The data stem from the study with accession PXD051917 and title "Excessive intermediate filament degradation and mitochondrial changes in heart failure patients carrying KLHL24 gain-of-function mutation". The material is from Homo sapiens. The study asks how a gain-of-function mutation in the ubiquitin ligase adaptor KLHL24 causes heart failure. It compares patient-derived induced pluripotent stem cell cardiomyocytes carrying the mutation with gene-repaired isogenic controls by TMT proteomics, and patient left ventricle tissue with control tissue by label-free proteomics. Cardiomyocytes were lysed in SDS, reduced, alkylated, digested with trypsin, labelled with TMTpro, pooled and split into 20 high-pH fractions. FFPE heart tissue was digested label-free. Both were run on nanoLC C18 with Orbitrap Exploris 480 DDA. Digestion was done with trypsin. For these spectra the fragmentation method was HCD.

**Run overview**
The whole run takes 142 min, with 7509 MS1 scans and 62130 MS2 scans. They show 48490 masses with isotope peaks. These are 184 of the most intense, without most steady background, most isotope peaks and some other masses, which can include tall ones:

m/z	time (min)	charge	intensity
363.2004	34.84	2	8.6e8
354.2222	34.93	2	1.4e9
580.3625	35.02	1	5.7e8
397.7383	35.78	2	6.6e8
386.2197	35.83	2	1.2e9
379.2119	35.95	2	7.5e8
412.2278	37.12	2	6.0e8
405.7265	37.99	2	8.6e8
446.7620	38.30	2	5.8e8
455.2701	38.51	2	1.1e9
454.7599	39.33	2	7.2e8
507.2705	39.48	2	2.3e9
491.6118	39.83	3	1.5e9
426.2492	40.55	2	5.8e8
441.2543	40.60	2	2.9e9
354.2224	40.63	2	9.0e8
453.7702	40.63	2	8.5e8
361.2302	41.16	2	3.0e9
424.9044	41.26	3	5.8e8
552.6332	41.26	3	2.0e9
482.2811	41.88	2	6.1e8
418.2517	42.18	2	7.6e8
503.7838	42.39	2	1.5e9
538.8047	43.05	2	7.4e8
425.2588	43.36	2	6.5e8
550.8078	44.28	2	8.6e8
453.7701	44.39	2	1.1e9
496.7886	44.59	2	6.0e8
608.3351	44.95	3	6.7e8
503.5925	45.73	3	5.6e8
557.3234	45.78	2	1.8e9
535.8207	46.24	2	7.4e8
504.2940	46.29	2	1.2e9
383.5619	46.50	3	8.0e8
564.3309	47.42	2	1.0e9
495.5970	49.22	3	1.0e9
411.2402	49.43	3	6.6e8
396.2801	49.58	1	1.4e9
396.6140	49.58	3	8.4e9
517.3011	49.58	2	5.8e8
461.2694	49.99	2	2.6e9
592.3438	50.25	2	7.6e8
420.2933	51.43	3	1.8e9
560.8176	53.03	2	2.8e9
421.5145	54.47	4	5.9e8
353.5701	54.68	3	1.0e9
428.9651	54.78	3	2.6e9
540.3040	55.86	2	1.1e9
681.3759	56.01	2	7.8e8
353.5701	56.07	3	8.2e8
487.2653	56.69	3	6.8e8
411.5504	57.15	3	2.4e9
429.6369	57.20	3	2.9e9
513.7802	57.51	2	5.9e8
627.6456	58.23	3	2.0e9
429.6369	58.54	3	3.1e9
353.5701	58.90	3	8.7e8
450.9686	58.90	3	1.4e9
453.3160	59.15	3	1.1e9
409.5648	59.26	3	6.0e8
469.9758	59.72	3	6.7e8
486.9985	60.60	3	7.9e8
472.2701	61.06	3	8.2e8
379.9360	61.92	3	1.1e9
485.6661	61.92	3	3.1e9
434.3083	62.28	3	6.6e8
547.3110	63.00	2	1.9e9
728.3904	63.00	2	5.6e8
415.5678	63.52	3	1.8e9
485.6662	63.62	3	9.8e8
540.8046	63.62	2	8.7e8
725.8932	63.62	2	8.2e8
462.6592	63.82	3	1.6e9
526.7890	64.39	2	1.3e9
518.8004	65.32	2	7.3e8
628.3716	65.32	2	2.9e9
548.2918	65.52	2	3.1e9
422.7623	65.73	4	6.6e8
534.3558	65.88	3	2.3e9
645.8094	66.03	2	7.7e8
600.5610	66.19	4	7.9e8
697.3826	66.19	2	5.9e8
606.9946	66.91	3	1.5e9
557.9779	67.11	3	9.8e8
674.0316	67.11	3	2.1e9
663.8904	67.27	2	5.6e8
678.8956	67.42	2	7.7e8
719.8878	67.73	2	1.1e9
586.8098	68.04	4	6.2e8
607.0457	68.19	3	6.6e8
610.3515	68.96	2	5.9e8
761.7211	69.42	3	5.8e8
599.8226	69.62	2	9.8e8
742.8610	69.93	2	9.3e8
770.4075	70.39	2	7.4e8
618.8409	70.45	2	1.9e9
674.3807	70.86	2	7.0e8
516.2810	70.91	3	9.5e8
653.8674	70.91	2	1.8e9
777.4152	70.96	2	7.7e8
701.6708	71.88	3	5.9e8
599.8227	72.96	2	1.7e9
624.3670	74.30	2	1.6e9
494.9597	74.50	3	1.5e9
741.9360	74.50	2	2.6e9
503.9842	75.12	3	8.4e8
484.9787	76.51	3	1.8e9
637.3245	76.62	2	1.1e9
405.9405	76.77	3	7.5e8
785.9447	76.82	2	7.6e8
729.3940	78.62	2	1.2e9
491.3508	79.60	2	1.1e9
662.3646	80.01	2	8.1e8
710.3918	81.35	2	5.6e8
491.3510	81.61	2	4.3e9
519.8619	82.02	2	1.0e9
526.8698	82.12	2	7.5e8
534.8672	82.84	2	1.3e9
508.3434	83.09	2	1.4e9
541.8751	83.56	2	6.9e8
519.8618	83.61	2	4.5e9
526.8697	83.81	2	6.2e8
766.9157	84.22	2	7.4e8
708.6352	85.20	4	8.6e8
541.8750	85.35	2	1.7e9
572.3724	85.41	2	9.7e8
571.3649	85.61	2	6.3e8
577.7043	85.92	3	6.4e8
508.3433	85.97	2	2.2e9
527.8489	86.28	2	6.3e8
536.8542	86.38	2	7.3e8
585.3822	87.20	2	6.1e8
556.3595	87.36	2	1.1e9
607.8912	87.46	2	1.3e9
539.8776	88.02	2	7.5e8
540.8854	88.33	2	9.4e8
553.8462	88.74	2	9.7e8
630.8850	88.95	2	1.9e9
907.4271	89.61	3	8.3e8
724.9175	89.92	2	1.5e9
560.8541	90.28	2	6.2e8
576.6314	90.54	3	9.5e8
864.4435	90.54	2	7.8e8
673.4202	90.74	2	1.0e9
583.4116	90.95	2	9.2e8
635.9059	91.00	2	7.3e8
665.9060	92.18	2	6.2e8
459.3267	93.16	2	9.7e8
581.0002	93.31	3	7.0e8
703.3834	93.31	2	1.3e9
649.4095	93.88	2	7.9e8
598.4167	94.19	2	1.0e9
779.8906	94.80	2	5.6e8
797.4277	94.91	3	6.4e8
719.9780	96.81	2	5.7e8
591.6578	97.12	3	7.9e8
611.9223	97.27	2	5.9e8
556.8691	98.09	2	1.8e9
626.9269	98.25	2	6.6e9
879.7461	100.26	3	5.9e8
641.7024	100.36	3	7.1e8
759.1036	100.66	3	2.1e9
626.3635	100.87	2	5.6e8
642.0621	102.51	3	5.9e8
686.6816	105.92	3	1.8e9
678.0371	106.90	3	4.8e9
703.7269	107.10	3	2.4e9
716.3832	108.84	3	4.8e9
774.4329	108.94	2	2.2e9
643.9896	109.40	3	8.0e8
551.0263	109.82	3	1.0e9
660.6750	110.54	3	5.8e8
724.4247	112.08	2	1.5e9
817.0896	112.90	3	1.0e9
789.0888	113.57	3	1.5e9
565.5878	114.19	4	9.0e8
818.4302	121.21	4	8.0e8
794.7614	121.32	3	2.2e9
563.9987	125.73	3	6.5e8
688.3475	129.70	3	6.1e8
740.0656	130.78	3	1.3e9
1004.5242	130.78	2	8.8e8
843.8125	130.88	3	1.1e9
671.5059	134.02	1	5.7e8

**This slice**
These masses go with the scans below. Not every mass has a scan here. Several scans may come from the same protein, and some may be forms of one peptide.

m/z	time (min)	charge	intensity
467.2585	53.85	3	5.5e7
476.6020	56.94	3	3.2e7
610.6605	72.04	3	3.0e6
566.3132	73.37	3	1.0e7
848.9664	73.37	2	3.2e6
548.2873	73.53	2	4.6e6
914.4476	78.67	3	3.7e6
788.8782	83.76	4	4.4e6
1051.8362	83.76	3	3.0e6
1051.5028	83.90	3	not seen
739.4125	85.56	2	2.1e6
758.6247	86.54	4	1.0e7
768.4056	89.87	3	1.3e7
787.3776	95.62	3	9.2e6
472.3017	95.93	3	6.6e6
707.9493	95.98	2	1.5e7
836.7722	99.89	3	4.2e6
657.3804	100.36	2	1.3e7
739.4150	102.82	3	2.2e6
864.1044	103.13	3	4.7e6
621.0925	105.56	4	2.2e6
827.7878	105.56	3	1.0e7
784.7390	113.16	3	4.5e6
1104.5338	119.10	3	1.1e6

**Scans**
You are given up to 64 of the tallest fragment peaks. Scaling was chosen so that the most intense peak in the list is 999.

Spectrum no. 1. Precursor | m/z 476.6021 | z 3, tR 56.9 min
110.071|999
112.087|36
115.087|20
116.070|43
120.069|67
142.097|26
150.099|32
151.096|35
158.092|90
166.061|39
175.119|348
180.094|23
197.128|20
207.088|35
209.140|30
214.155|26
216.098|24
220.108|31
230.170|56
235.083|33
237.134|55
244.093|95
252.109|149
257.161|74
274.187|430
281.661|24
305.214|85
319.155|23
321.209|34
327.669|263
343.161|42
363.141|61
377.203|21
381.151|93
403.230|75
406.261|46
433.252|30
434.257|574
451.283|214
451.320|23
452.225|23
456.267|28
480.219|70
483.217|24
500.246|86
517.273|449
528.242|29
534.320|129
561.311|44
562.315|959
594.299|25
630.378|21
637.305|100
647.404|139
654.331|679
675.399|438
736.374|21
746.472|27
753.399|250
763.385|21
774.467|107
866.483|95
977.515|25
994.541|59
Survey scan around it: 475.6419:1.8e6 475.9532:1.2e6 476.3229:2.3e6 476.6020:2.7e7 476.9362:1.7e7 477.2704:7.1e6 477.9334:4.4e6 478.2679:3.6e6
Call: (tmtpro)-EQLVHNEVR
Confidence in the match: secure, 99%
From: Obscurin (OBSCN, Q5VST9)
Ion assignments: 175.119 y1, 274.187 y2, 403.230 y3, 517.273 y4, 654.331 y5, 327.669 y5²⁺, 753.399 y6, 377.203 y6²⁺, 866.483 y7, 994.541 y8, 434.257 b1, 562.315 b2, 675.399 b3, 774.467 b4, 456.267 b5²⁺, 158.092 y1-NH3, 257.161 y2-NH3, 500.246 y4-NH3, 637.305 y5-NH3, 319.155 y5-NH3²⁺, 736.374 y6-NH3, 977.515 y8-NH3, 406.261 a1, 534.320 a2, 647.404 a3, 746.472 a4, 209.140 VH-CO internal, 216.098 NE-CO internal, 237.134 VH internal, 244.093 NE internal, 252.109 HN internal, 343.161 NEV internal, 363.141 HNE-H2O internal, 381.151 HNE internal, 480.219 VHNE internal, 110.071 immonium H, 112.087 immonium R-NH3, 305.214 cleaved tag

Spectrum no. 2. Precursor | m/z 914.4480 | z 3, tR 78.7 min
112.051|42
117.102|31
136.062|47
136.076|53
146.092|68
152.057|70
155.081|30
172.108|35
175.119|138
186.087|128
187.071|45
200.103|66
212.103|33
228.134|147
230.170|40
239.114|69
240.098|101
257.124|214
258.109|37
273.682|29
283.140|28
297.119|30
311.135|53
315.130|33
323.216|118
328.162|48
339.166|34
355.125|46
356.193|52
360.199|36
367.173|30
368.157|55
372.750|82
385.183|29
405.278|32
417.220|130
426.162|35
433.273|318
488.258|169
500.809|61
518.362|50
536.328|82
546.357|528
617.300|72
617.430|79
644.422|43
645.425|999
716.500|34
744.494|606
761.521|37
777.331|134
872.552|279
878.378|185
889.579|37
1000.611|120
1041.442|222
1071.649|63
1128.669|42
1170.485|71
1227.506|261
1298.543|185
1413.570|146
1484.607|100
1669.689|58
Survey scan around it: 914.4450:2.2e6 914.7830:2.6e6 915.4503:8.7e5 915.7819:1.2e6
Call: (tmtpro)-QLVVQQAGQADAGEYTC(cam)EAGGQR via the M+1 peak
Confidence in the match: secure, 99%
From: Obscurin (OBSCN, Q5VST9)
Ion assignments: 175.119 y1, 360.199 y3, 417.220 y4, 488.258 y5, 617.300 y6, 777.331 y7, 878.378 y8, 1041.442 y9, 1170.485 y10, 1227.506 y11, 1298.543 y12, 1413.570 y13, 1484.607 y14, 1669.689 y16, 433.273 b1, 546.357 b2, 645.425 b3, 744.494 b4, 872.552 b5, 1000.611 b6, 1071.649 b7, 1128.669 b8, 405.278 a1, 518.362 a2, 617.430 a3, 716.500 a4, 172.108 QA-CO internal, 186.087 GQ internal, 187.071 AD internal, 200.103 QA internal, 228.134 VQ internal, 257.124 QQ internal, 258.109 ADA internal, 315.130 QAD internal, 328.162 QQA internal, 356.193 VQQ internal, 385.183 QQAG internal, 136.076 immonium Y

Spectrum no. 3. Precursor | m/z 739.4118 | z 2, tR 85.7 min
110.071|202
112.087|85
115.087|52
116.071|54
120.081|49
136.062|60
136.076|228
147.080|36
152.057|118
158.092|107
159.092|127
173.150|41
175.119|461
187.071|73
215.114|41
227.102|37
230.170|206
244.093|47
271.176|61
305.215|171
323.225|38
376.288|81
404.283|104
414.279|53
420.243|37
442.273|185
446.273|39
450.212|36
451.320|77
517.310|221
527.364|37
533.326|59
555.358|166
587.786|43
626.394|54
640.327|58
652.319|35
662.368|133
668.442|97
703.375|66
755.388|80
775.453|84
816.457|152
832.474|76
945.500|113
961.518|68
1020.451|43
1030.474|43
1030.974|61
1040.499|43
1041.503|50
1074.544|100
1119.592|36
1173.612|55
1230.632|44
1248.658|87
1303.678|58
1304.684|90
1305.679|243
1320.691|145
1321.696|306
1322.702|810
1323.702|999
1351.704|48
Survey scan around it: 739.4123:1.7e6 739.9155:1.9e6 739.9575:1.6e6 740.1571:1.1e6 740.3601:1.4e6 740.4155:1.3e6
Call: (tmtpro)-VEELGEASALR
Confidence in the match: secure, 99%
From: Obscurin (OBSCN, Q5VST9)
Ion assignments: 175.119 y1, 446.273 y4, 517.310 y5, 703.375 y7, 816.457 y8, 945.500 y9, 1074.544 y10, 404.283 b1, 533.326 b2, 662.368 b3, 775.453 b4, 832.474 b5, 961.518 b6, 1119.592 b8, 158.092 y1-NH3, 271.176 y2-NH3, 376.288 a1, 112.087 immonium R-NH3, 305.215 cleaved tag

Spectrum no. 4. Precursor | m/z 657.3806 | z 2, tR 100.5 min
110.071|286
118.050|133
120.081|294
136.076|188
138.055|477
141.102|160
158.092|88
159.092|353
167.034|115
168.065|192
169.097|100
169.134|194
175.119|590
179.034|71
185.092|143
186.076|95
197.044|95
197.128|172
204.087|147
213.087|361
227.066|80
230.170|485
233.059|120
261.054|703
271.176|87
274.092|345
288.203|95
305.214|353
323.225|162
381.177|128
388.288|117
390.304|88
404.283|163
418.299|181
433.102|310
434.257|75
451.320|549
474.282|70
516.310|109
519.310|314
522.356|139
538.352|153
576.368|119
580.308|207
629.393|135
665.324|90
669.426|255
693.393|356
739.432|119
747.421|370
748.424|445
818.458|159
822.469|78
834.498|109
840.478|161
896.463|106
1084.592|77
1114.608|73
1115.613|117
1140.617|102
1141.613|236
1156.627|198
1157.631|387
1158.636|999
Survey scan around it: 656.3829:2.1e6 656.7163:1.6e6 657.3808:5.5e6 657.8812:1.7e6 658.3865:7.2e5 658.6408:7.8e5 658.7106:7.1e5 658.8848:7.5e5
Call: (tmtpro)-LGTYTWIR
Confidence in the match: secure, 99%
From: Obscurin (OBSCN, Q5VST9)
Ion assignments: 175.119 y1, 288.203 y2, 474.282 y3, 896.463 y7, 418.299 b1, 576.368 b3, 739.432 b4, 840.478 b5, 158.092 y1-NH3, 271.176 y2-NH3, 822.469 b5-H2O, 390.304 a1, 136.076 immonium Y, 159.092 immonium W, 305.214 cleaved tag

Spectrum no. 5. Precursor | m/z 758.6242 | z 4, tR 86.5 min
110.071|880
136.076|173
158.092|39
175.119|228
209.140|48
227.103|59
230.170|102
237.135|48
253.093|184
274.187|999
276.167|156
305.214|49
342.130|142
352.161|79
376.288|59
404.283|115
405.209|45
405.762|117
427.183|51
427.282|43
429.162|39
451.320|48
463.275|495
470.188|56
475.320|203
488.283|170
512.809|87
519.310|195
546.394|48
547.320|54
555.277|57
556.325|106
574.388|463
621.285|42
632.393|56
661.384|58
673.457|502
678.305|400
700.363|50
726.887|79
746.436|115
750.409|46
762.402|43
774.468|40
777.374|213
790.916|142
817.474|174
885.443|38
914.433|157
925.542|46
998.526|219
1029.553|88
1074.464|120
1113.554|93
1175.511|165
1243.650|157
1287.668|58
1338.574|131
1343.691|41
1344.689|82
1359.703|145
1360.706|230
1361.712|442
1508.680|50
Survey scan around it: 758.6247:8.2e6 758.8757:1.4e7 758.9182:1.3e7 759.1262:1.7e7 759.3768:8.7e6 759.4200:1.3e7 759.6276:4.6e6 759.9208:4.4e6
Call: (tmtpro)-GLVVHDVSPEDAGLYTC(cam)HVGSEETR
Confidence in the match: secure, 99%
From: Obscurin (OBSCN, Q5VST9)
Ion assignments: 175.119 y1, 276.167 y2, 405.209 y3, 621.285 y5, 678.305 y6, 777.374 y7, 914.433 y8, 1074.464 y9, 1175.511 y10, 1338.574 y11, 1508.680 y13, 475.320 b2, 574.388 b3, 673.457 b4, 405.762 b5²⁺, 925.542 b6, 463.275 b6²⁺, 512.809 b7²⁺, 556.325 b8²⁺, 726.887 b11²⁺, 762.402 b12²⁺, 790.916 b13²⁺, 158.092 y1-NH3, 547.320 b8-H2O²⁺, 546.394 a3, 209.140 VH-CO internal, 227.103 PE internal, 237.135 VH internal, 253.093 HD internal, 342.130 PED internal, 352.161 VHD internal, 429.162 SPED internal, 470.188 PEDAG internal, 110.071 immonium H, 136.076 immonium Y, 305.214 cleaved tag

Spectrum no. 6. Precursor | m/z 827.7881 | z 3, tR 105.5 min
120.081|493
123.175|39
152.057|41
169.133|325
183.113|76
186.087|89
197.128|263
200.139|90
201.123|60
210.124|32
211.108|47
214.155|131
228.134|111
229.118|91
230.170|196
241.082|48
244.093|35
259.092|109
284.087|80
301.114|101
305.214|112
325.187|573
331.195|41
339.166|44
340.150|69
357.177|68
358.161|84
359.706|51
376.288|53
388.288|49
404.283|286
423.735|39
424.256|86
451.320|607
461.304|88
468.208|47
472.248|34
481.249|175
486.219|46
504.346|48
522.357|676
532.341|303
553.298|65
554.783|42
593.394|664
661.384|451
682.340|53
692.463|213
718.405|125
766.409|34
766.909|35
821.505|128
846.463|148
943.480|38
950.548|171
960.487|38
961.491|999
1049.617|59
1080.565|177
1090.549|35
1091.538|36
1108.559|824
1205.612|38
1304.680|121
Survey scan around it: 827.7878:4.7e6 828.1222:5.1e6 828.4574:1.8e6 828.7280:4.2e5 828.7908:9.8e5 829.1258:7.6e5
Call: (tmtpro)-VGAEGQDFPVQVEEVAAK(tmtpro)
Confidence in the match: secure, 99%
From: Obscurin (OBSCN, Q5VST9)
Ion assignments: 451.320 y1, 522.357 y2, 593.394 y3, 692.463 y4, 821.505 y5, 950.548 y6, 1049.617 y7, 404.283 b1, 461.304 b2, 532.341 b3, 661.384 b4, 718.405 b5, 846.463 b6, 961.491 b7, 1108.559 b8, 1205.612 b9, 1304.680 b10, 943.480 b7-H2O, 1090.549 b8-H2O, 1091.538 b8-NH3, 376.288 a1, 504.346 a3, 1080.565 a8, 169.133 PV-CO internal, 186.087 GQ internal, 197.128 PV internal, 200.139 VQ-CO internal, 201.123 VE-CO internal, 211.108 VE-H2O internal, 228.134 VQ internal, 229.118 VE internal, 241.082 EE-H2O internal, 244.093 QD internal, 259.092 EE internal, 301.114 GQD internal, 325.187 PVQ internal, 339.166 QVE-H2O internal, 340.150 VEE-H2O internal, 357.177 QVE internal, 358.161 VEE internal, 424.256 PVQV internal, 486.219 QVEE internal, 553.298 PVQVE internal, 682.340 PVQVEE internal, 120.081 immonium F, 305.214 cleaved tag

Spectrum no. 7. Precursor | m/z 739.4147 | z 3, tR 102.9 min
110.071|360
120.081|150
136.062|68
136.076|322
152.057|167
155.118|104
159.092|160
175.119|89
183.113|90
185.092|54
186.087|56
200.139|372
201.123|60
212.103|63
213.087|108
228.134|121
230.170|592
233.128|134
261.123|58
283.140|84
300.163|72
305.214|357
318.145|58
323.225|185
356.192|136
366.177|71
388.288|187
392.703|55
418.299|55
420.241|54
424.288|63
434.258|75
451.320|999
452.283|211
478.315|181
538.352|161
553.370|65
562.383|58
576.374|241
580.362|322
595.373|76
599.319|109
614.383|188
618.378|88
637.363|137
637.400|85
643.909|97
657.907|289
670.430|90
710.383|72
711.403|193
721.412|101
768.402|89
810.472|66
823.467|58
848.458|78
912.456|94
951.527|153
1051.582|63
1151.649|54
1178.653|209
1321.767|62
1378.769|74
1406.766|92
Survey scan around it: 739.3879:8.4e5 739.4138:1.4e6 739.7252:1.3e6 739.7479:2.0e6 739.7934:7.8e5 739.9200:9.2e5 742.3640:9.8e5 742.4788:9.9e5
Call: NIQIVRPLEDVEVMEK(tmtpro)
Confidence in the match: secure, 99%
From: a variant or close relative of Obscurin (OBSCN, Q5VST9)
Ion assignments: 451.320 y1, 580.362 y2, 711.403 y3, 810.472 y4, 228.134 b2, 356.192 b3, 1178.653 b10, 1406.766 b12, 200.139 a2, 1378.769 a12, 305.214 cleaved tag

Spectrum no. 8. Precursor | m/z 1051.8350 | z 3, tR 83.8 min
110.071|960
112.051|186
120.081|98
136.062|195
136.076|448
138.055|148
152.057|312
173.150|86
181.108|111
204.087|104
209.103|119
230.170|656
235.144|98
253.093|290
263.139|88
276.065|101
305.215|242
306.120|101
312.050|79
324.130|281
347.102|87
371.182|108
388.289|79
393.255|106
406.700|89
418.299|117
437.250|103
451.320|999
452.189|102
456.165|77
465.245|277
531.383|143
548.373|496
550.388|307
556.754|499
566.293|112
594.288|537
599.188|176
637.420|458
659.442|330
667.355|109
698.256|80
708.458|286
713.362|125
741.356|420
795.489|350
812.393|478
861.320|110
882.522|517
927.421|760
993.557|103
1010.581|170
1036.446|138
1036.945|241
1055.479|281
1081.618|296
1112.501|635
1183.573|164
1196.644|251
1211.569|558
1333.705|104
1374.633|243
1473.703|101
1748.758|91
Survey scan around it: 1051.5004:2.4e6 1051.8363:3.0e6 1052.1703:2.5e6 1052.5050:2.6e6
Call: (tmtpro)-C(cam)EFADQGVYVC(cam)DAHDAQSSASVK(tmtpro) via the M+1 peak
Confidence in the match: secure, 99%
From: Obscurin (OBSCN, Q5VST9)
Ion assignments: 451.320 y1, 550.388 y2, 637.420 y3, 708.458 y4, 795.489 y5, 882.522 y6, 1010.581 y7, 1081.618 y8, 1196.644 y9, 1333.705 y10, 667.355 y10²⁺, 465.245 b1, 594.288 b2, 741.356 b3, 812.393 b4, 927.421 b5, 1055.479 b6, 1112.501 b7, 1211.569 b8, 1374.633 b9, 1473.703 b10, 1748.758 b12, 1036.446 b15²⁺, 993.557 y7-NH3, 437.250 a1, 566.293 a2, 713.362 a3, 1183.573 a8, 181.108 AH-CO internal, 209.103 AH internal, 235.144 VY-CO internal, 253.093 HD internal, 263.139 VY internal, 276.065 C(cam)D internal, 324.130 DAH internal, 347.102 C(cam)DA internal, 452.189 HDAQ internal, 110.071 immonium H, 120.081 immonium F, 136.076 immonium Y, 305.215 cleaved tag, 1036.945 b15²⁺+i

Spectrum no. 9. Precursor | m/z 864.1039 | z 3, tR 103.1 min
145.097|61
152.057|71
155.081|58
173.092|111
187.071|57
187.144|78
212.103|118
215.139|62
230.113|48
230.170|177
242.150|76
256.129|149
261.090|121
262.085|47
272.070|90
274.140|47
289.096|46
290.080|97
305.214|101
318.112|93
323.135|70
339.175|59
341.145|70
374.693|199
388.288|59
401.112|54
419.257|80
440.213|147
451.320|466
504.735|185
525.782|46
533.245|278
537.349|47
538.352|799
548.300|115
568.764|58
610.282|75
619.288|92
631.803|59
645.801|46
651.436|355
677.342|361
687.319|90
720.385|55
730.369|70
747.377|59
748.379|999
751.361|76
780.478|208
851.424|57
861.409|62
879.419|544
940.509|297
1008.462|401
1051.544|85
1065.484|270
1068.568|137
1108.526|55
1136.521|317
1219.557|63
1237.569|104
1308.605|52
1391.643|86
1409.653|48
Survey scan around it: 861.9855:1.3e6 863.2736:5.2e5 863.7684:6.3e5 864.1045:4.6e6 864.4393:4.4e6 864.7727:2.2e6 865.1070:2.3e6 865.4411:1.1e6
Call: (tmtpro)-NEEAMEGATATLQC(cam)ELSK(tmtpro)
Confidence in the match: secure, 99%
From: a variant or close relative of Obscurin (OBSCN, Q5VST9)
Ion assignments: 451.320 y1, 538.352 y2, 651.436 y3, 780.478 y4, 940.509 y5, 1068.568 y6, 419.257 b1, 548.300 b2, 677.342 b3, 748.379 b4, 879.419 b5, 1008.462 b6, 1065.484 b7, 1136.521 b8, 1237.569 b9, 1308.605 b10, 1409.653 b11, 1051.544 y6-NH3, 525.782 y6-H2O²⁺, 730.369 b4-H2O, 861.409 b5-H2O, 1219.557 b9-H2O, 1391.643 b11-H2O, 720.385 a4, 851.424 a5, 1108.526 a8, 145.097 AT-CO internal, 155.081 AT-H2O internal, 173.092 AT internal, 187.071 EG internal, 187.144 TL-CO internal, 212.103 GAT-H2O internal, 215.139 TL internal, 230.113 GAT internal, 242.150 LQ internal, 256.129 TAT-H2O internal, 261.090 ME internal, 262.085 C(cam)E-CO internal, 272.070 C(cam)E-H2O internal, 274.140 TAT internal, 289.096 QC(cam) internal, 290.080 C(cam)E internal, 318.112 MEG internal, 305.214 cleaved tag

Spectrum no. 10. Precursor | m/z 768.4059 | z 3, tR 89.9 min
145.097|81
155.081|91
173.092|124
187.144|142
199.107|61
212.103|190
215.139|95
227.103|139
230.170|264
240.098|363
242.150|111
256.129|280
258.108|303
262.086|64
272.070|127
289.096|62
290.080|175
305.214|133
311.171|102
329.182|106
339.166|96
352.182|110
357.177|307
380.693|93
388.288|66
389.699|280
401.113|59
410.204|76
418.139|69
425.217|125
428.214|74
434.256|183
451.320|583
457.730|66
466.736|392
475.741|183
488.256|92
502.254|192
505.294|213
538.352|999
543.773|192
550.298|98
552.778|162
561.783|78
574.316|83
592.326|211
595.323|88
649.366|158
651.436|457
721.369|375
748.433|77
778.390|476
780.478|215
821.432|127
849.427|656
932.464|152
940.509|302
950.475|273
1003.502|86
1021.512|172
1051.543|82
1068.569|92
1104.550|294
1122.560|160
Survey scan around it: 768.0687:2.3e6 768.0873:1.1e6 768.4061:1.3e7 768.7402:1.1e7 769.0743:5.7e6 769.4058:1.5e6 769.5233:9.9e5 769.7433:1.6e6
Call: (tmtpro)-EASEGATATLQC(cam)ELSK(tmtpro)
Confidence in the match: secure, 99%
From: a variant or close relative of Obscurin (OBSCN, Q5VST9)
Ion assignments: 451.320 y1, 538.352 y2, 651.436 y3, 780.478 y4, 940.509 y5, 1068.569 y6, 434.256 b1, 505.294 b2, 592.326 b3, 721.369 b4, 778.390 b5, 849.427 b6, 950.475 b7, 1021.512 b8, 1122.560 b9, 1051.543 y6-NH3, 574.316 b3-H2O, 932.464 b7-H2O, 1003.502 b8-H2O, 1104.550 b9-H2O, 821.432 a6, 145.097 AT-CO internal, 155.081 AT-H2O internal, 173.092 AT internal, 187.144 TL-CO internal, 215.139 TL internal, 240.098 EGA-H2O internal, 242.150 LQ internal, 258.108 EGA internal, 262.086 C(cam)E-CO internal, 272.070 C(cam)E-H2O internal, 289.096 QC(cam) internal, 290.080 C(cam)E internal, 418.139 QC(cam)E internal, 305.214 cleaved tag

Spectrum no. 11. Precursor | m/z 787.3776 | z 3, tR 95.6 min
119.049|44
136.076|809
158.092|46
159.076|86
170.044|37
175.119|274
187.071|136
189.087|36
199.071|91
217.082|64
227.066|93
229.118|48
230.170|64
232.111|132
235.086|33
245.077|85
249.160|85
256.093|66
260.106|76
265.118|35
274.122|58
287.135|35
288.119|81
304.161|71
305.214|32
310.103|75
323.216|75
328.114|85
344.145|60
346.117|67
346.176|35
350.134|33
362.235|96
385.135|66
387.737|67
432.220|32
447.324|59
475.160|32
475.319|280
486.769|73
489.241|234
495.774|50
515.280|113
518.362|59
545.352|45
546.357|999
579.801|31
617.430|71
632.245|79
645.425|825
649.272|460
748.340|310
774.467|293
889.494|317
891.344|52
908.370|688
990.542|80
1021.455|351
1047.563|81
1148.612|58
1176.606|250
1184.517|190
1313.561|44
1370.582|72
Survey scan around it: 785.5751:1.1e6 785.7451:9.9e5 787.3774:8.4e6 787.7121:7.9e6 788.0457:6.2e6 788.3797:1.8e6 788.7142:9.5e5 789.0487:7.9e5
Call: (tmtpro)-GLAVEDTGEYLC(cam)VC(cam)GQER
Confidence in the match: secure, 99%
From: a variant or close relative of Obscurin (OBSCN, Q5VST9)
Ion assignments: 175.119 y1, 304.161 y2, 432.220 y3, 489.241 y4, 649.272 y5, 748.340 y6, 908.370 y7, 1021.455 y8, 1184.517 y9, 1313.561 y10, 1370.582 y11, 362.235 b1, 475.319 b2, 546.357 b3, 645.425 b4, 774.467 b5, 889.494 b6, 990.542 b7, 1047.563 b8, 1176.606 b9, 158.092 y1-NH3, 287.135 y2-NH3, 632.245 y5-NH3, 891.344 y7-NH3, 447.324 a2, 518.362 a3, 617.430 a4, 1148.612 a9, 159.076 TG internal, 187.071 GE internal, 189.087 DT-CO internal, 199.071 DT-H2O internal, 217.082 DT internal, 227.066 ED-H2O internal, 229.118 VE internal, 232.111 C(cam)V-CO internal, 245.077 ED internal, 260.106 C(cam)V internal, 274.122 LC(cam) internal, 288.119 TGE internal, 344.145 VED internal, 346.117 C(cam)GQ internal, 350.134 GEY internal, 475.160 C(cam)GQE internal, 136.076 immonium Y, 305.214 cleaved tag

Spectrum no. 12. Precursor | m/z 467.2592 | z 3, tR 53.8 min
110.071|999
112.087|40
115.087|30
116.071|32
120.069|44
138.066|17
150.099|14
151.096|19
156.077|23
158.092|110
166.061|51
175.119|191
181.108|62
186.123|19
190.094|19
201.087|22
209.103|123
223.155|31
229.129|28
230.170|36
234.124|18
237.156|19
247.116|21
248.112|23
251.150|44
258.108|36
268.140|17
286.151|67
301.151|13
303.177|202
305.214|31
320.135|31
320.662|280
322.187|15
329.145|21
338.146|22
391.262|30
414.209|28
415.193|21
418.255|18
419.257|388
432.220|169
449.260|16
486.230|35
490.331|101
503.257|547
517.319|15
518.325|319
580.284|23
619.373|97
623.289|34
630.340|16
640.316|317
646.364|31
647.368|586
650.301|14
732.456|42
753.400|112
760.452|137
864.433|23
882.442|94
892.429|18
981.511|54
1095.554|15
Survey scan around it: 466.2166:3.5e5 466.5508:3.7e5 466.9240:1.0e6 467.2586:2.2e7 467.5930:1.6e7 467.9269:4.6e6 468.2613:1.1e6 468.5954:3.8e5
Call: (tmtpro)-NVEIHAEGAR
Confidence in the match: secure, 99%
From: Obscurin (OBSCN, Q5VST9)
Ion assignments: 175.119 y1, 303.177 y3, 432.220 y4, 503.257 y5, 640.316 y6, 320.662 y6²⁺, 753.400 y7, 882.442 y8, 981.511 y9, 419.257 b1, 518.325 b2, 647.368 b3, 760.452 b4, 449.260 b5²⁺, 158.092 y1-NH3, 229.129 y2-NH3, 286.151 y3-NH3, 414.209 y4-H2O, 415.193 y4-NH3, 486.230 y5-NH3, 623.289 y6-NH3, 864.433 y8-H2O, 630.340 b3-NH3, 391.262 a1, 490.331 a2, 619.373 a3, 732.456 a4, 181.108 HA-CO internal, 201.087 AE internal, 209.103 HA internal, 223.155 IH-CO internal, 251.150 IH internal, 258.108 AEG internal, 320.135 HAE-H2O internal, 322.187 IHA internal, 329.145 AEGA internal, 338.146 HAE internal, 110.071 immonium H, 112.087 immonium R-NH3, 305.214 cleaved tag

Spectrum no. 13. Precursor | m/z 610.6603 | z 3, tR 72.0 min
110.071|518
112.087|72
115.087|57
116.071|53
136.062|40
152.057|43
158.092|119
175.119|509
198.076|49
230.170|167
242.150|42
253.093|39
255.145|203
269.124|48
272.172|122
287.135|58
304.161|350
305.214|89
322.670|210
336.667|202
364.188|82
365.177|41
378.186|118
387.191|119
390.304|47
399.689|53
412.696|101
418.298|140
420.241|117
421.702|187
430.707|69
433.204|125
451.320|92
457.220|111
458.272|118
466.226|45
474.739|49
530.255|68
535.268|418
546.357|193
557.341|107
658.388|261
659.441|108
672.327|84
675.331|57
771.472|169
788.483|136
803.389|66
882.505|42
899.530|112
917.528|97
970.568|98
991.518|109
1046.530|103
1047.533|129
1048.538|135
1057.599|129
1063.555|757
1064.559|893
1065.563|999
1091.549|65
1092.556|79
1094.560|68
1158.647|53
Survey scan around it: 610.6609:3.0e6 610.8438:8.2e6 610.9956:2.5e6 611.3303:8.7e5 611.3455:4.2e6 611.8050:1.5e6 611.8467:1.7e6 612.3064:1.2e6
Call: (tmtpro)-DDHTSAQLTVSVPR
Confidence in the match: secure, 99%
From: Obscurin (OBSCN, Q5VST9)
Ion assignments: 175.119 y1, 272.172 y2, 458.272 y4, 557.341 y5, 658.388 y6, 771.472 y7, 899.530 y8, 970.568 y9, 1057.599 y10, 1158.647 y11, 420.241 b1, 535.268 b2, 672.327 b3, 336.667 b3²⁺, 387.191 b4²⁺, 430.707 b5²⁺, 466.226 b6²⁺, 530.255 b7²⁺, 158.092 y1-NH3, 255.145 y2-NH3, 882.505 y8-NH3, 378.186 b4-H2O²⁺, 421.702 b5-H2O²⁺, 457.220 b6-H2O²⁺, 242.150 QL internal, 253.093 DH internal, 269.124 SAQ-H2O internal, 287.135 SAQ internal, 110.071 immonium H, 112.087 immonium R-NH3, 305.214 cleaved tag
Another precursor seems to contribute: (tmtpro)-LQLEEER [z=2] - 304.161 y2, 433.204 y3, 546.357 b2, 659.441 b3, 675.331 y5, 788.483 b4, 803.389 y6, 917.528 b5

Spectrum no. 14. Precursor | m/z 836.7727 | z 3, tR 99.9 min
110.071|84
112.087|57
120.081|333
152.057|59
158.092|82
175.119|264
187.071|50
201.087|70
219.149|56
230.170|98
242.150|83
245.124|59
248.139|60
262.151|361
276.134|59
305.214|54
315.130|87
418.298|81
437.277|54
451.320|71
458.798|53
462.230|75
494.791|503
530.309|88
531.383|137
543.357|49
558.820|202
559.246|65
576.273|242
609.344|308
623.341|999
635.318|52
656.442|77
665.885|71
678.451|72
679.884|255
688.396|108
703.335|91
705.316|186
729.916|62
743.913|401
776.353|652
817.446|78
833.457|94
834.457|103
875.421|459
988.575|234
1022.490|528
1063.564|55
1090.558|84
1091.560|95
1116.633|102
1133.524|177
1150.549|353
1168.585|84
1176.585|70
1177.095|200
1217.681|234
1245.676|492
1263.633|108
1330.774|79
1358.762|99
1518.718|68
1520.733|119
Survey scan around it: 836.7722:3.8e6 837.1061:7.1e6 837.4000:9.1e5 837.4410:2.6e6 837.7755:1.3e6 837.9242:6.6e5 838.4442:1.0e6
Call: (tmtpro)-RVLAEDAGEIQFVAENAESR
Confidence in the match: secure, 99%
From: Obscurin (OBSCN, Q5VST9)
Ion assignments: 175.119 y1, 262.151 y2, 462.230 y4, 576.273 y5, 705.316 y6, 776.353 y7, 875.421 y8, 1022.490 y9, 1150.549 y10, 1263.633 y11, 1520.733 y14, 437.277 b5²⁺, 988.575 b6, 494.791 b6²⁺, 530.309 b7²⁺, 1116.633 b8, 558.820 b8²⁺, 1245.676 b9, 623.341 b9²⁺, 1358.762 b10, 679.884 b10²⁺, 743.913 b11²⁺, 817.446 b12²⁺, 158.092 y1-NH3, 245.124 y2-NH3, 559.246 y5-NH3, 1133.524 y10-NH3, 543.357 b2-NH3, 656.442 b3-NH3, 1217.681 a9, 187.071 DA internal, 201.087 AE internal, 242.150 IQ internal, 248.139 QF-CO internal, 276.134 QF internal, 315.130 AEN internal, 112.087 immonium R-NH3, 120.081 immonium F, 305.214 cleaved tag

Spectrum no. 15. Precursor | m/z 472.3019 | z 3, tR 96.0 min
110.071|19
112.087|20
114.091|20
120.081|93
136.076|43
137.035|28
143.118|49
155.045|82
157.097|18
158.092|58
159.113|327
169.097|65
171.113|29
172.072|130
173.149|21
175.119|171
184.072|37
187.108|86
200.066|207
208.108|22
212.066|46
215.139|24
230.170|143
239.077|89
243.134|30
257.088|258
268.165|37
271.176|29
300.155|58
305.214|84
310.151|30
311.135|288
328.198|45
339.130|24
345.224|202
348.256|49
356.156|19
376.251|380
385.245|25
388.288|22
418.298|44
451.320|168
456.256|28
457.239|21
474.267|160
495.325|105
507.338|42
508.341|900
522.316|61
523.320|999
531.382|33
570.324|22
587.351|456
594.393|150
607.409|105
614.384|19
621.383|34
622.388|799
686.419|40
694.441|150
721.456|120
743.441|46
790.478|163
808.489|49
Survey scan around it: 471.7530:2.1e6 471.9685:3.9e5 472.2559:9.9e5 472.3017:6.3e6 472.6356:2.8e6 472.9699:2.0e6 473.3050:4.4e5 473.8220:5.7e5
Call: (tmtpro)-AFVVSVGK(tmtpro)
Confidence in the match: secure, 99%
From: Obscurin (OBSCN, Q5VST9)
Ion assignments: 451.320 y1, 508.341 y2, 607.409 y3, 694.441 y4, 376.251 b1, 523.320 b2, 622.388 b3, 721.456 b4, 808.489 b5, 790.478 b5-H2O, 348.256 a1, 495.325 a2, 594.393 a3, 157.097 VG internal, 159.113 VS-CO internal, 169.097 VS-H2O internal, 187.108 VS internal, 385.245 VVSV internal, 120.081 immonium F, 305.214 cleaved tag

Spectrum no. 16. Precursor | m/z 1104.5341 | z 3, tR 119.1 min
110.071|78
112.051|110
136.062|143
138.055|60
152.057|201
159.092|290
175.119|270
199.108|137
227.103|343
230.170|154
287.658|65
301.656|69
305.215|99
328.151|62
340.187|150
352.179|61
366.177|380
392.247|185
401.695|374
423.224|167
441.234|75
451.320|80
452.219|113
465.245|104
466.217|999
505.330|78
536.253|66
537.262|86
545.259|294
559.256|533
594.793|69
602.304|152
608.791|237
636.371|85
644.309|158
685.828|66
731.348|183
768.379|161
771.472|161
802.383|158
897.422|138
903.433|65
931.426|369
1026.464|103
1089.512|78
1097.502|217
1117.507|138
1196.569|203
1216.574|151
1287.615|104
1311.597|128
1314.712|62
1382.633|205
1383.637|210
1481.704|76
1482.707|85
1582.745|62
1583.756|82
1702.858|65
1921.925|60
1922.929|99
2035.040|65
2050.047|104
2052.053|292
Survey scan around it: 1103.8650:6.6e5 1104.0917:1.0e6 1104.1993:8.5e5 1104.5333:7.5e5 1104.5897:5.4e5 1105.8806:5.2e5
Call: (tmtpro)-C(cam)HEAEWVATPELTVADVAEEGNFQFR via the M+2 peak
Confidence in the match: secure, 99%
From: Obscurin (OBSCN, Q5VST9)
Ion assignments: 175.119 y1, 768.379 y6, 897.422 y7, 1026.464 y8, 1097.502 y9, 1196.569 y10, 1311.597 y11, 1382.633 y12, 1481.704 y13, 1582.745 y14, 1921.925 y17, 465.245 b1, 602.304 b2, 301.656 b2²⁺, 731.348 b3, 366.177 b3²⁺, 802.383 b4, 401.695 b4²⁺, 931.426 b5, 466.217 b5²⁺, 1117.507 b6, 559.256 b6²⁺, 1216.574 b7, 608.791 b7²⁺, 1287.615 b8, 644.309 b8²⁺, 685.828 b9-H2O²⁺, 903.433 a5, 1089.512 a6, 199.108 TP internal, 227.103 PE internal, 328.151 TPE internal, 340.187 PEL internal, 441.234 TPEL internal, 110.071 immonium H, 159.092 immonium W, 305.215 cleaved tag, 1383.637 y12+i, 1482.707 y13+i, 1583.756 y14+i, 1922.929 y17+i

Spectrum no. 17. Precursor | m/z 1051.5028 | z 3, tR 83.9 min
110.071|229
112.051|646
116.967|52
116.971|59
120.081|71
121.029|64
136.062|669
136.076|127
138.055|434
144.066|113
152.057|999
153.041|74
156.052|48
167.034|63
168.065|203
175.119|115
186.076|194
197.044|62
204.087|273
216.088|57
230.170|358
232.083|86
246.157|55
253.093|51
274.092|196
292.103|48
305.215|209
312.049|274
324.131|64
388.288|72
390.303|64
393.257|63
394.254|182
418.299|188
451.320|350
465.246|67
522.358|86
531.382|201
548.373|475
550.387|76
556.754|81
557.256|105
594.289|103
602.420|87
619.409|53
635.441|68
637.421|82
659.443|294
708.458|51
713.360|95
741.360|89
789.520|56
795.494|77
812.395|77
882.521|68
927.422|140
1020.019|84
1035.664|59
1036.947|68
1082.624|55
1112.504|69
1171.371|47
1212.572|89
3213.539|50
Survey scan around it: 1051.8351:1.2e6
Call: (tmtpro)-C(cam)EFADQGVYVC(cam)DAHDAQSSASVK(tmtpro)
Confidence in the match: secure, 99%
From: Obscurin (OBSCN, Q5VST9)
Ion assignments: 451.320 y1, 550.387 y2, 637.421 y3, 708.458 y4, 795.494 y5, 882.521 y6, 465.246 b1, 594.289 b2, 741.360 b3, 812.395 b4, 927.422 b5, 1112.504 b7, 619.409 y3-H2O, 713.360 a3, 110.071 immonium H, 120.081 immonium F, 136.076 immonium Y, 305.215 cleaved tag

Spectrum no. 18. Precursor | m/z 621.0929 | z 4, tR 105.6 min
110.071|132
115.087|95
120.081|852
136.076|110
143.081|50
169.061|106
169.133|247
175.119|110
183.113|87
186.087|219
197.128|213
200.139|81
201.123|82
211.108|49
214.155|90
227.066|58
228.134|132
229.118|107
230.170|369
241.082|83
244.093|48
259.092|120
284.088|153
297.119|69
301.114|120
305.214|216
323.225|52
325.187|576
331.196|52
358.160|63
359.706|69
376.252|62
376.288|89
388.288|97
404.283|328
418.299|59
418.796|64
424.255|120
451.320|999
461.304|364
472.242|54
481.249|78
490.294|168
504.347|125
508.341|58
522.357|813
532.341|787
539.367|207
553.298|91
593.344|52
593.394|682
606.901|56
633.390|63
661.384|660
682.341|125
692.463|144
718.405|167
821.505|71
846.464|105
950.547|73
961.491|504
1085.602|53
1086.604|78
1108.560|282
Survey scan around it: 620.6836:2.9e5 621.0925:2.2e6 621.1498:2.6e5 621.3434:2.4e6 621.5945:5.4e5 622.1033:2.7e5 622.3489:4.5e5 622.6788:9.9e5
Same neutral mass as scan 6, at another charge and at about the same time. The peaks in common include that scan's b7, b8, y1, y2, y3, y4, y5 and y6.
Call: (tmtpro)-VGAEGQDFPVQVEEVAAK(tmtpro)
Confidence in the match: secure, 99%
From: Obscurin (OBSCN, Q5VST9)
Ion assignments: 451.320 y1, 522.357 y2, 593.394 y3, 692.463 y4, 821.505 y5, 950.547 y6, 404.283 b1, 461.304 b2, 532.341 b3, 661.384 b4, 718.405 b5, 846.464 b6, 961.491 b7, 1108.560 b8, 376.288 a1, 504.347 a3, 633.390 a4, 115.087 AA-CO internal, 143.081 AA internal, 169.133 PV-CO internal, 186.087 GQ internal, 197.128 PV internal, 200.139 VQ-CO internal, 201.123 VE-CO internal, 211.108 VE-H2O internal, 228.134 VQ internal, 229.118 VE internal, 241.082 EE-H2O internal, 244.093 QD internal, 259.092 EE internal, 301.114 GQD internal, 325.187 PVQ internal, 358.160 VEE internal, 424.255 PVQV internal, 553.298 PVQVE internal, 682.341 PVQVEE internal, 120.081 immonium F, 305.214 cleaved tag

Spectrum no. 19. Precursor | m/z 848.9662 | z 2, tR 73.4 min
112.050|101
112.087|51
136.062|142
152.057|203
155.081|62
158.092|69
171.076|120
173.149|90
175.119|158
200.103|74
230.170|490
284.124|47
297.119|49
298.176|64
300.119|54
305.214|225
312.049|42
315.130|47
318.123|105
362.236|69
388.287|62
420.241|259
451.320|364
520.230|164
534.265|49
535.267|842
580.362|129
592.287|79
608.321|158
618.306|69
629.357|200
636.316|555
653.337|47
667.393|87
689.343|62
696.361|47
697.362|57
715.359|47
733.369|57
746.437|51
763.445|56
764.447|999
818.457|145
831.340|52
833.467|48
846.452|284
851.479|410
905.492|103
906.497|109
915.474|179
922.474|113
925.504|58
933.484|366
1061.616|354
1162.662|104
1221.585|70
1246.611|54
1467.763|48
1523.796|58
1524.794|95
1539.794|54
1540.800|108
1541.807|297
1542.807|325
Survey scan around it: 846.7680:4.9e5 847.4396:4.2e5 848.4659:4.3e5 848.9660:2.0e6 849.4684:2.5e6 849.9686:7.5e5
Call: (tmtpro)-DDTPLSPSEK(tmtpro)
Confidence in the match: secure, 99%
From: Obscurin (OBSCN, Q5VST9)
Ion assignments: 451.320 y1, 580.362 y2, 667.393 y3, 764.447 y4, 851.479 y5, 1061.616 y7, 1162.662 y8, 420.241 b1, 535.267 b2, 636.316 b3, 733.369 b4, 846.452 b5, 933.484 b6, 1246.611 b9, 746.437 y4-H2O, 833.467 y5-H2O, 618.306 b3-H2O, 715.359 b4-H2O, 915.474 b6-H2O, 608.321 a3, 818.457 a5, 905.492 a6, 298.176 PLS internal, 305.214 cleaved tag, 906.497 a6+i

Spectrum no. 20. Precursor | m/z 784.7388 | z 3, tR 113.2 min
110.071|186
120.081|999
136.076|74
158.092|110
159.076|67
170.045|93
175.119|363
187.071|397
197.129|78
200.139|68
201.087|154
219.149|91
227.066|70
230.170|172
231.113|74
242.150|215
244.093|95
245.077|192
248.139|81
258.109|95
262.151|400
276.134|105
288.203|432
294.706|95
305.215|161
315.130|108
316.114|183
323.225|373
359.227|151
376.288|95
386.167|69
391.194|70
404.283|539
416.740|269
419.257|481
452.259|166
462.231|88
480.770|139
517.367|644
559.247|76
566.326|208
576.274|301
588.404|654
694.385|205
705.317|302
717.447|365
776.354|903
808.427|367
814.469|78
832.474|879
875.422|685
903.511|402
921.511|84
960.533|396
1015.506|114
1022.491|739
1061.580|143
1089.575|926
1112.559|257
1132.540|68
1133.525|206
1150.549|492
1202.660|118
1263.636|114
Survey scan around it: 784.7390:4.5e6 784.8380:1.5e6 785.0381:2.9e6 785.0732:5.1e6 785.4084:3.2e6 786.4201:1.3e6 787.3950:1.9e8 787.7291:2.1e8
Compared with scan 14, this peptide measures about 156.10 Da lighter. Shared peaks include scan 14's y4, y5, y6, y7, y8, y9, y10 and y11. Moved by the same mass: that scan's b6 to 832.474 (b5 here), b8 to 960.533 (b7 here), b9 to 1089.575 (b8 here), b10 to 1202.660 (b9 here).
Call: (tmtpro)-VLAEDAGEIQFVAENAESR
Confidence in the match: secure, 99%
From: Obscurin (OBSCN, Q5VST9)
Ion assignments: 175.119 y1, 262.151 y2, 391.194 y3, 462.231 y4, 576.274 y5, 705.317 y6, 776.354 y7, 875.422 y8, 1022.491 y9, 1150.549 y10, 1263.636 y11, 404.283 b1, 517.367 b2, 588.404 b3, 717.447 b4, 832.474 b5, 903.511 b6, 960.533 b7, 1089.575 b8, 1202.660 b9, 158.092 y1-NH3, 559.247 y5-NH3, 1132.540 y10-H2O, 1133.525 y10-NH3, 814.469 b5-H2O, 376.288 a1, 1061.580 a8, 159.076 DA-CO internal, 187.071 DA internal, 201.087 AE internal, 227.066 ED-H2O internal, 242.150 IQ internal, 244.093 EN internal, 245.077 ED internal, 248.139 QF-CO internal, 258.109 AGE internal, 276.134 QF internal, 315.130 AEN internal, 316.114 AED internal, 386.167 AENA internal, 120.081 immonium F, 305.215 cleaved tag

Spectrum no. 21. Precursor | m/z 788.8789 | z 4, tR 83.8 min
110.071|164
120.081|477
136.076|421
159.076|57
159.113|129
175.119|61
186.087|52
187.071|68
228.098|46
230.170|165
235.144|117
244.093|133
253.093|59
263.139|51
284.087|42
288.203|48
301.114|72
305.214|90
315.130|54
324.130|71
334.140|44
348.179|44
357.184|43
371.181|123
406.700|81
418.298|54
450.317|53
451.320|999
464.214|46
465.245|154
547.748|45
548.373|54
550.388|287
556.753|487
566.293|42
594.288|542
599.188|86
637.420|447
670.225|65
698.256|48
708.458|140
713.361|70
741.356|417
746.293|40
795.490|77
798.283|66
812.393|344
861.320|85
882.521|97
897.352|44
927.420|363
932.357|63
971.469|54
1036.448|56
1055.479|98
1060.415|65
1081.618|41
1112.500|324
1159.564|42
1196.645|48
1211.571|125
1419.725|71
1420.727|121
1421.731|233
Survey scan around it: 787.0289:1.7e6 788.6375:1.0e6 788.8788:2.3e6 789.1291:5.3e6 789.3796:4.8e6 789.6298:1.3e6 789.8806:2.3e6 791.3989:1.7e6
The same neutral mass as scan 17, in a different charge state and at about the same time. The peaks in common include that scan's b5, b7, y1, y2, y3, y4, y5 and y6.
Call: (tmtpro)-C(cam)EFADQGVYVC(cam)DAHDAQSSASVK(tmtpro)
Confidence in the match: secure, 99%
From: Obscurin (OBSCN, Q5VST9)
Ion assignments: 451.320 y1, 550.388 y2, 637.420 y3, 708.458 y4, 795.490 y5, 882.521 y6, 1081.618 y8, 1196.645 y9, 971.469 y15²⁺, 465.245 b1, 594.288 b2, 741.356 b3, 812.393 b4, 927.420 b5, 1055.479 b6, 1112.500 b7, 1211.571 b8, 1036.448 b15²⁺, 566.293 a2, 713.361 a3, 159.076 SA internal, 186.087 QG internal, 187.071 AD internal, 235.144 VY-CO internal, 244.093 DQ internal, 253.093 HD internal, 263.139 VY internal, 301.114 DQG internal, 315.130 ADQ internal, 324.130 DAH internal, 334.140 FAD internal, 110.071 immonium H, 120.081 immonium F, 136.076 immonium Y, 305.214 cleaved tag

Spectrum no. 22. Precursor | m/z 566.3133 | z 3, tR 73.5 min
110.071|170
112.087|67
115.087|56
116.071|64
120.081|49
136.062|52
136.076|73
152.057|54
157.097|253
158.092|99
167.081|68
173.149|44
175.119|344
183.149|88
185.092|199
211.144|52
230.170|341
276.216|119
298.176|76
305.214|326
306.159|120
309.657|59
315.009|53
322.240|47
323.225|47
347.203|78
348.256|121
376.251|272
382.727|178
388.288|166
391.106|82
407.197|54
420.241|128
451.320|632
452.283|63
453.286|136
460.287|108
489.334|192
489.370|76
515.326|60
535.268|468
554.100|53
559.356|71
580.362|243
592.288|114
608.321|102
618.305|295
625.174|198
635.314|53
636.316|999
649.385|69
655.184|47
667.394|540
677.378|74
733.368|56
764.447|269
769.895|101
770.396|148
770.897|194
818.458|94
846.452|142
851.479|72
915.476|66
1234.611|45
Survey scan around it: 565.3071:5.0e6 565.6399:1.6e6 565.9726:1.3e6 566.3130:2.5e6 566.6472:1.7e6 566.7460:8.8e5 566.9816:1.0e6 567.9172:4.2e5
Same neutral mass as scan 19, at another charge and at about the same time. Shared peaks include that scan's b3, b4, b5, y1, y2, y3, y4 and y5.
Call: (tmtpro)-DDTPLSPSEK(tmtpro)
Confidence in the match: secure, 99%
From: Obscurin (OBSCN, Q5VST9)
Ion assignments: 451.320 y1, 580.362 y2, 667.394 y3, 764.447 y4, 382.727 y4²⁺, 851.479 y5, 420.241 b1, 535.268 b2, 636.316 b3, 733.368 b4, 846.452 b5, 649.385 y3-H2O, 618.305 b3-H2O, 915.476 b6-H2O, 608.321 a3, 818.458 a5, 157.097 SP-CO internal, 167.081 SP-H2O internal, 183.149 PL-CO internal, 185.092 SP internal, 211.144 PL internal, 298.176 PLS internal, 305.214 cleaved tag

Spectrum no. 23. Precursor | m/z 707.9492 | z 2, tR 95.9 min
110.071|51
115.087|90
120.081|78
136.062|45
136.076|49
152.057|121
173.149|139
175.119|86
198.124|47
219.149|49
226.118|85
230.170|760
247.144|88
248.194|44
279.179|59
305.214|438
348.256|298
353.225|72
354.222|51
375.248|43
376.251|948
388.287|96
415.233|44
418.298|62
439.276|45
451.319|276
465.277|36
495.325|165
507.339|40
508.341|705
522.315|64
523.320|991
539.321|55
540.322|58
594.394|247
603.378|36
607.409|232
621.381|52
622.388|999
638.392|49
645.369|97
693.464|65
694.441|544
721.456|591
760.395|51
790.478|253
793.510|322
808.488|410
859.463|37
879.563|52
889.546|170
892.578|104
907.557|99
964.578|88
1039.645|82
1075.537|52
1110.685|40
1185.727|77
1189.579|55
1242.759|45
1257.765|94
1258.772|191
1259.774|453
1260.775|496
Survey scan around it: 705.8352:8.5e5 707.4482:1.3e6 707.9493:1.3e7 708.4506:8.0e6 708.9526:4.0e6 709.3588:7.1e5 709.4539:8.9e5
Same neutral mass as scan 15, in a different charge state and at about the same time. The peaks in common include scan 15's b2, b3, b4, b5, y1, y2, y3 and y4.
Call: (tmtpro)-AFVVSVGK(tmtpro)
Confidence in the match: secure, 99%
From: Obscurin (OBSCN, Q5VST9)
Ion assignments: 451.319 y1, 508.341 y2, 607.409 y3, 694.441 y4, 793.510 y5, 892.578 y6, 1039.645 y7, 376.251 b1, 523.320 b2, 622.388 b3, 721.456 b4, 808.488 b5, 907.557 b6, 964.578 b7, 790.478 b5-H2O, 889.546 b6-H2O, 348.256 a1, 495.325 a2, 594.394 a3, 693.464 a4, 879.563 a6, 219.149 FV-CO internal, 247.144 FV internal, 120.081 immonium F, 305.214 cleaved tag

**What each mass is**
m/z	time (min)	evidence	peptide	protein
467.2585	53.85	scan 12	(tmtpro)-NVEIHAEGAR	OBSCN
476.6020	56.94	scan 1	(tmtpro)-EQLVHNEVR	OBSCN
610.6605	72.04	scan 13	(tmtpro)-DDHTSAQLTVSVPR	OBSCN
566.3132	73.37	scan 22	(tmtpro)-DDTPLSPSEK(tmtpro)	OBSCN
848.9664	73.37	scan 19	(tmtpro)-DDTPLSPSEK(tmtpro)	OBSCN
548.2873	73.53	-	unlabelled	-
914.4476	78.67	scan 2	(tmtpro)-QLVVQQAGQADAGEYTC(cam)EAGGQR via the M+1 peak	OBSCN
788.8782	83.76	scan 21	(tmtpro)-C(cam)EFADQGVYVC(cam)DAHDAQSSASVK(tmtpro)	OBSCN
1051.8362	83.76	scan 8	(tmtpro)-C(cam)EFADQGVYVC(cam)DAHDAQSSASVK(tmtpro) via the M+1 peak	OBSCN
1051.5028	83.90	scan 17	(tmtpro)-C(cam)EFADQGVYVC(cam)DAHDAQSSASVK(tmtpro)	OBSCN
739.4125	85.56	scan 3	(tmtpro)-VEELGEASALR	OBSCN
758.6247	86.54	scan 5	(tmtpro)-GLVVHDVSPEDAGLYTC(cam)HVGSEETR	OBSCN
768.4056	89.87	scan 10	(tmtpro)-EASEGATATLQC(cam)ELSK(tmtpro)	a variant or close relative of OBSCN
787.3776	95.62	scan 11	(tmtpro)-GLAVEDTGEYLC(cam)VC(cam)GQER	a variant or close relative of OBSCN
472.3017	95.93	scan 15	(tmtpro)-AFVVSVGK(tmtpro)	OBSCN
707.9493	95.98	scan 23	(tmtpro)-AFVVSVGK(tmtpro)	OBSCN
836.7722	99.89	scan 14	(tmtpro)-RVLAEDAGEIQFVAENAESR	OBSCN
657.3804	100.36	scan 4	(tmtpro)-LGTYTWIR	OBSCN
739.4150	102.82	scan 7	NIQIVRPLEDVEVMEK(tmtpro)	a variant or close relative of OBSCN
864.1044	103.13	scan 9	(tmtpro)-NEEAMEGATATLQC(cam)ELSK(tmtpro)	a variant or close relative of OBSCN
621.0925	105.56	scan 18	(tmtpro)-VGAEGQDFPVQVEEVAAK(tmtpro)	OBSCN
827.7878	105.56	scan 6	(tmtpro)-VGAEGQDFPVQVEEVAAK(tmtpro)	OBSCN
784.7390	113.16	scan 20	(tmtpro)-VLAEDAGEIQFVAENAESR	OBSCN
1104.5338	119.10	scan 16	(tmtpro)-C(cam)HEAEWVATPELTVADVAEEGNFQFR via the M+2 peak	OBSCN

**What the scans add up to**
- Scans 1, 2, 3, 4, 5, 6, 7, 8, 9, 10, 11, 12, 13, 14, 15, 16, 17, 18, 19, 20, 21, 22 and 23: 18 peptides of Obscurin (OBSCN, Q5VST9) or of its close relatives.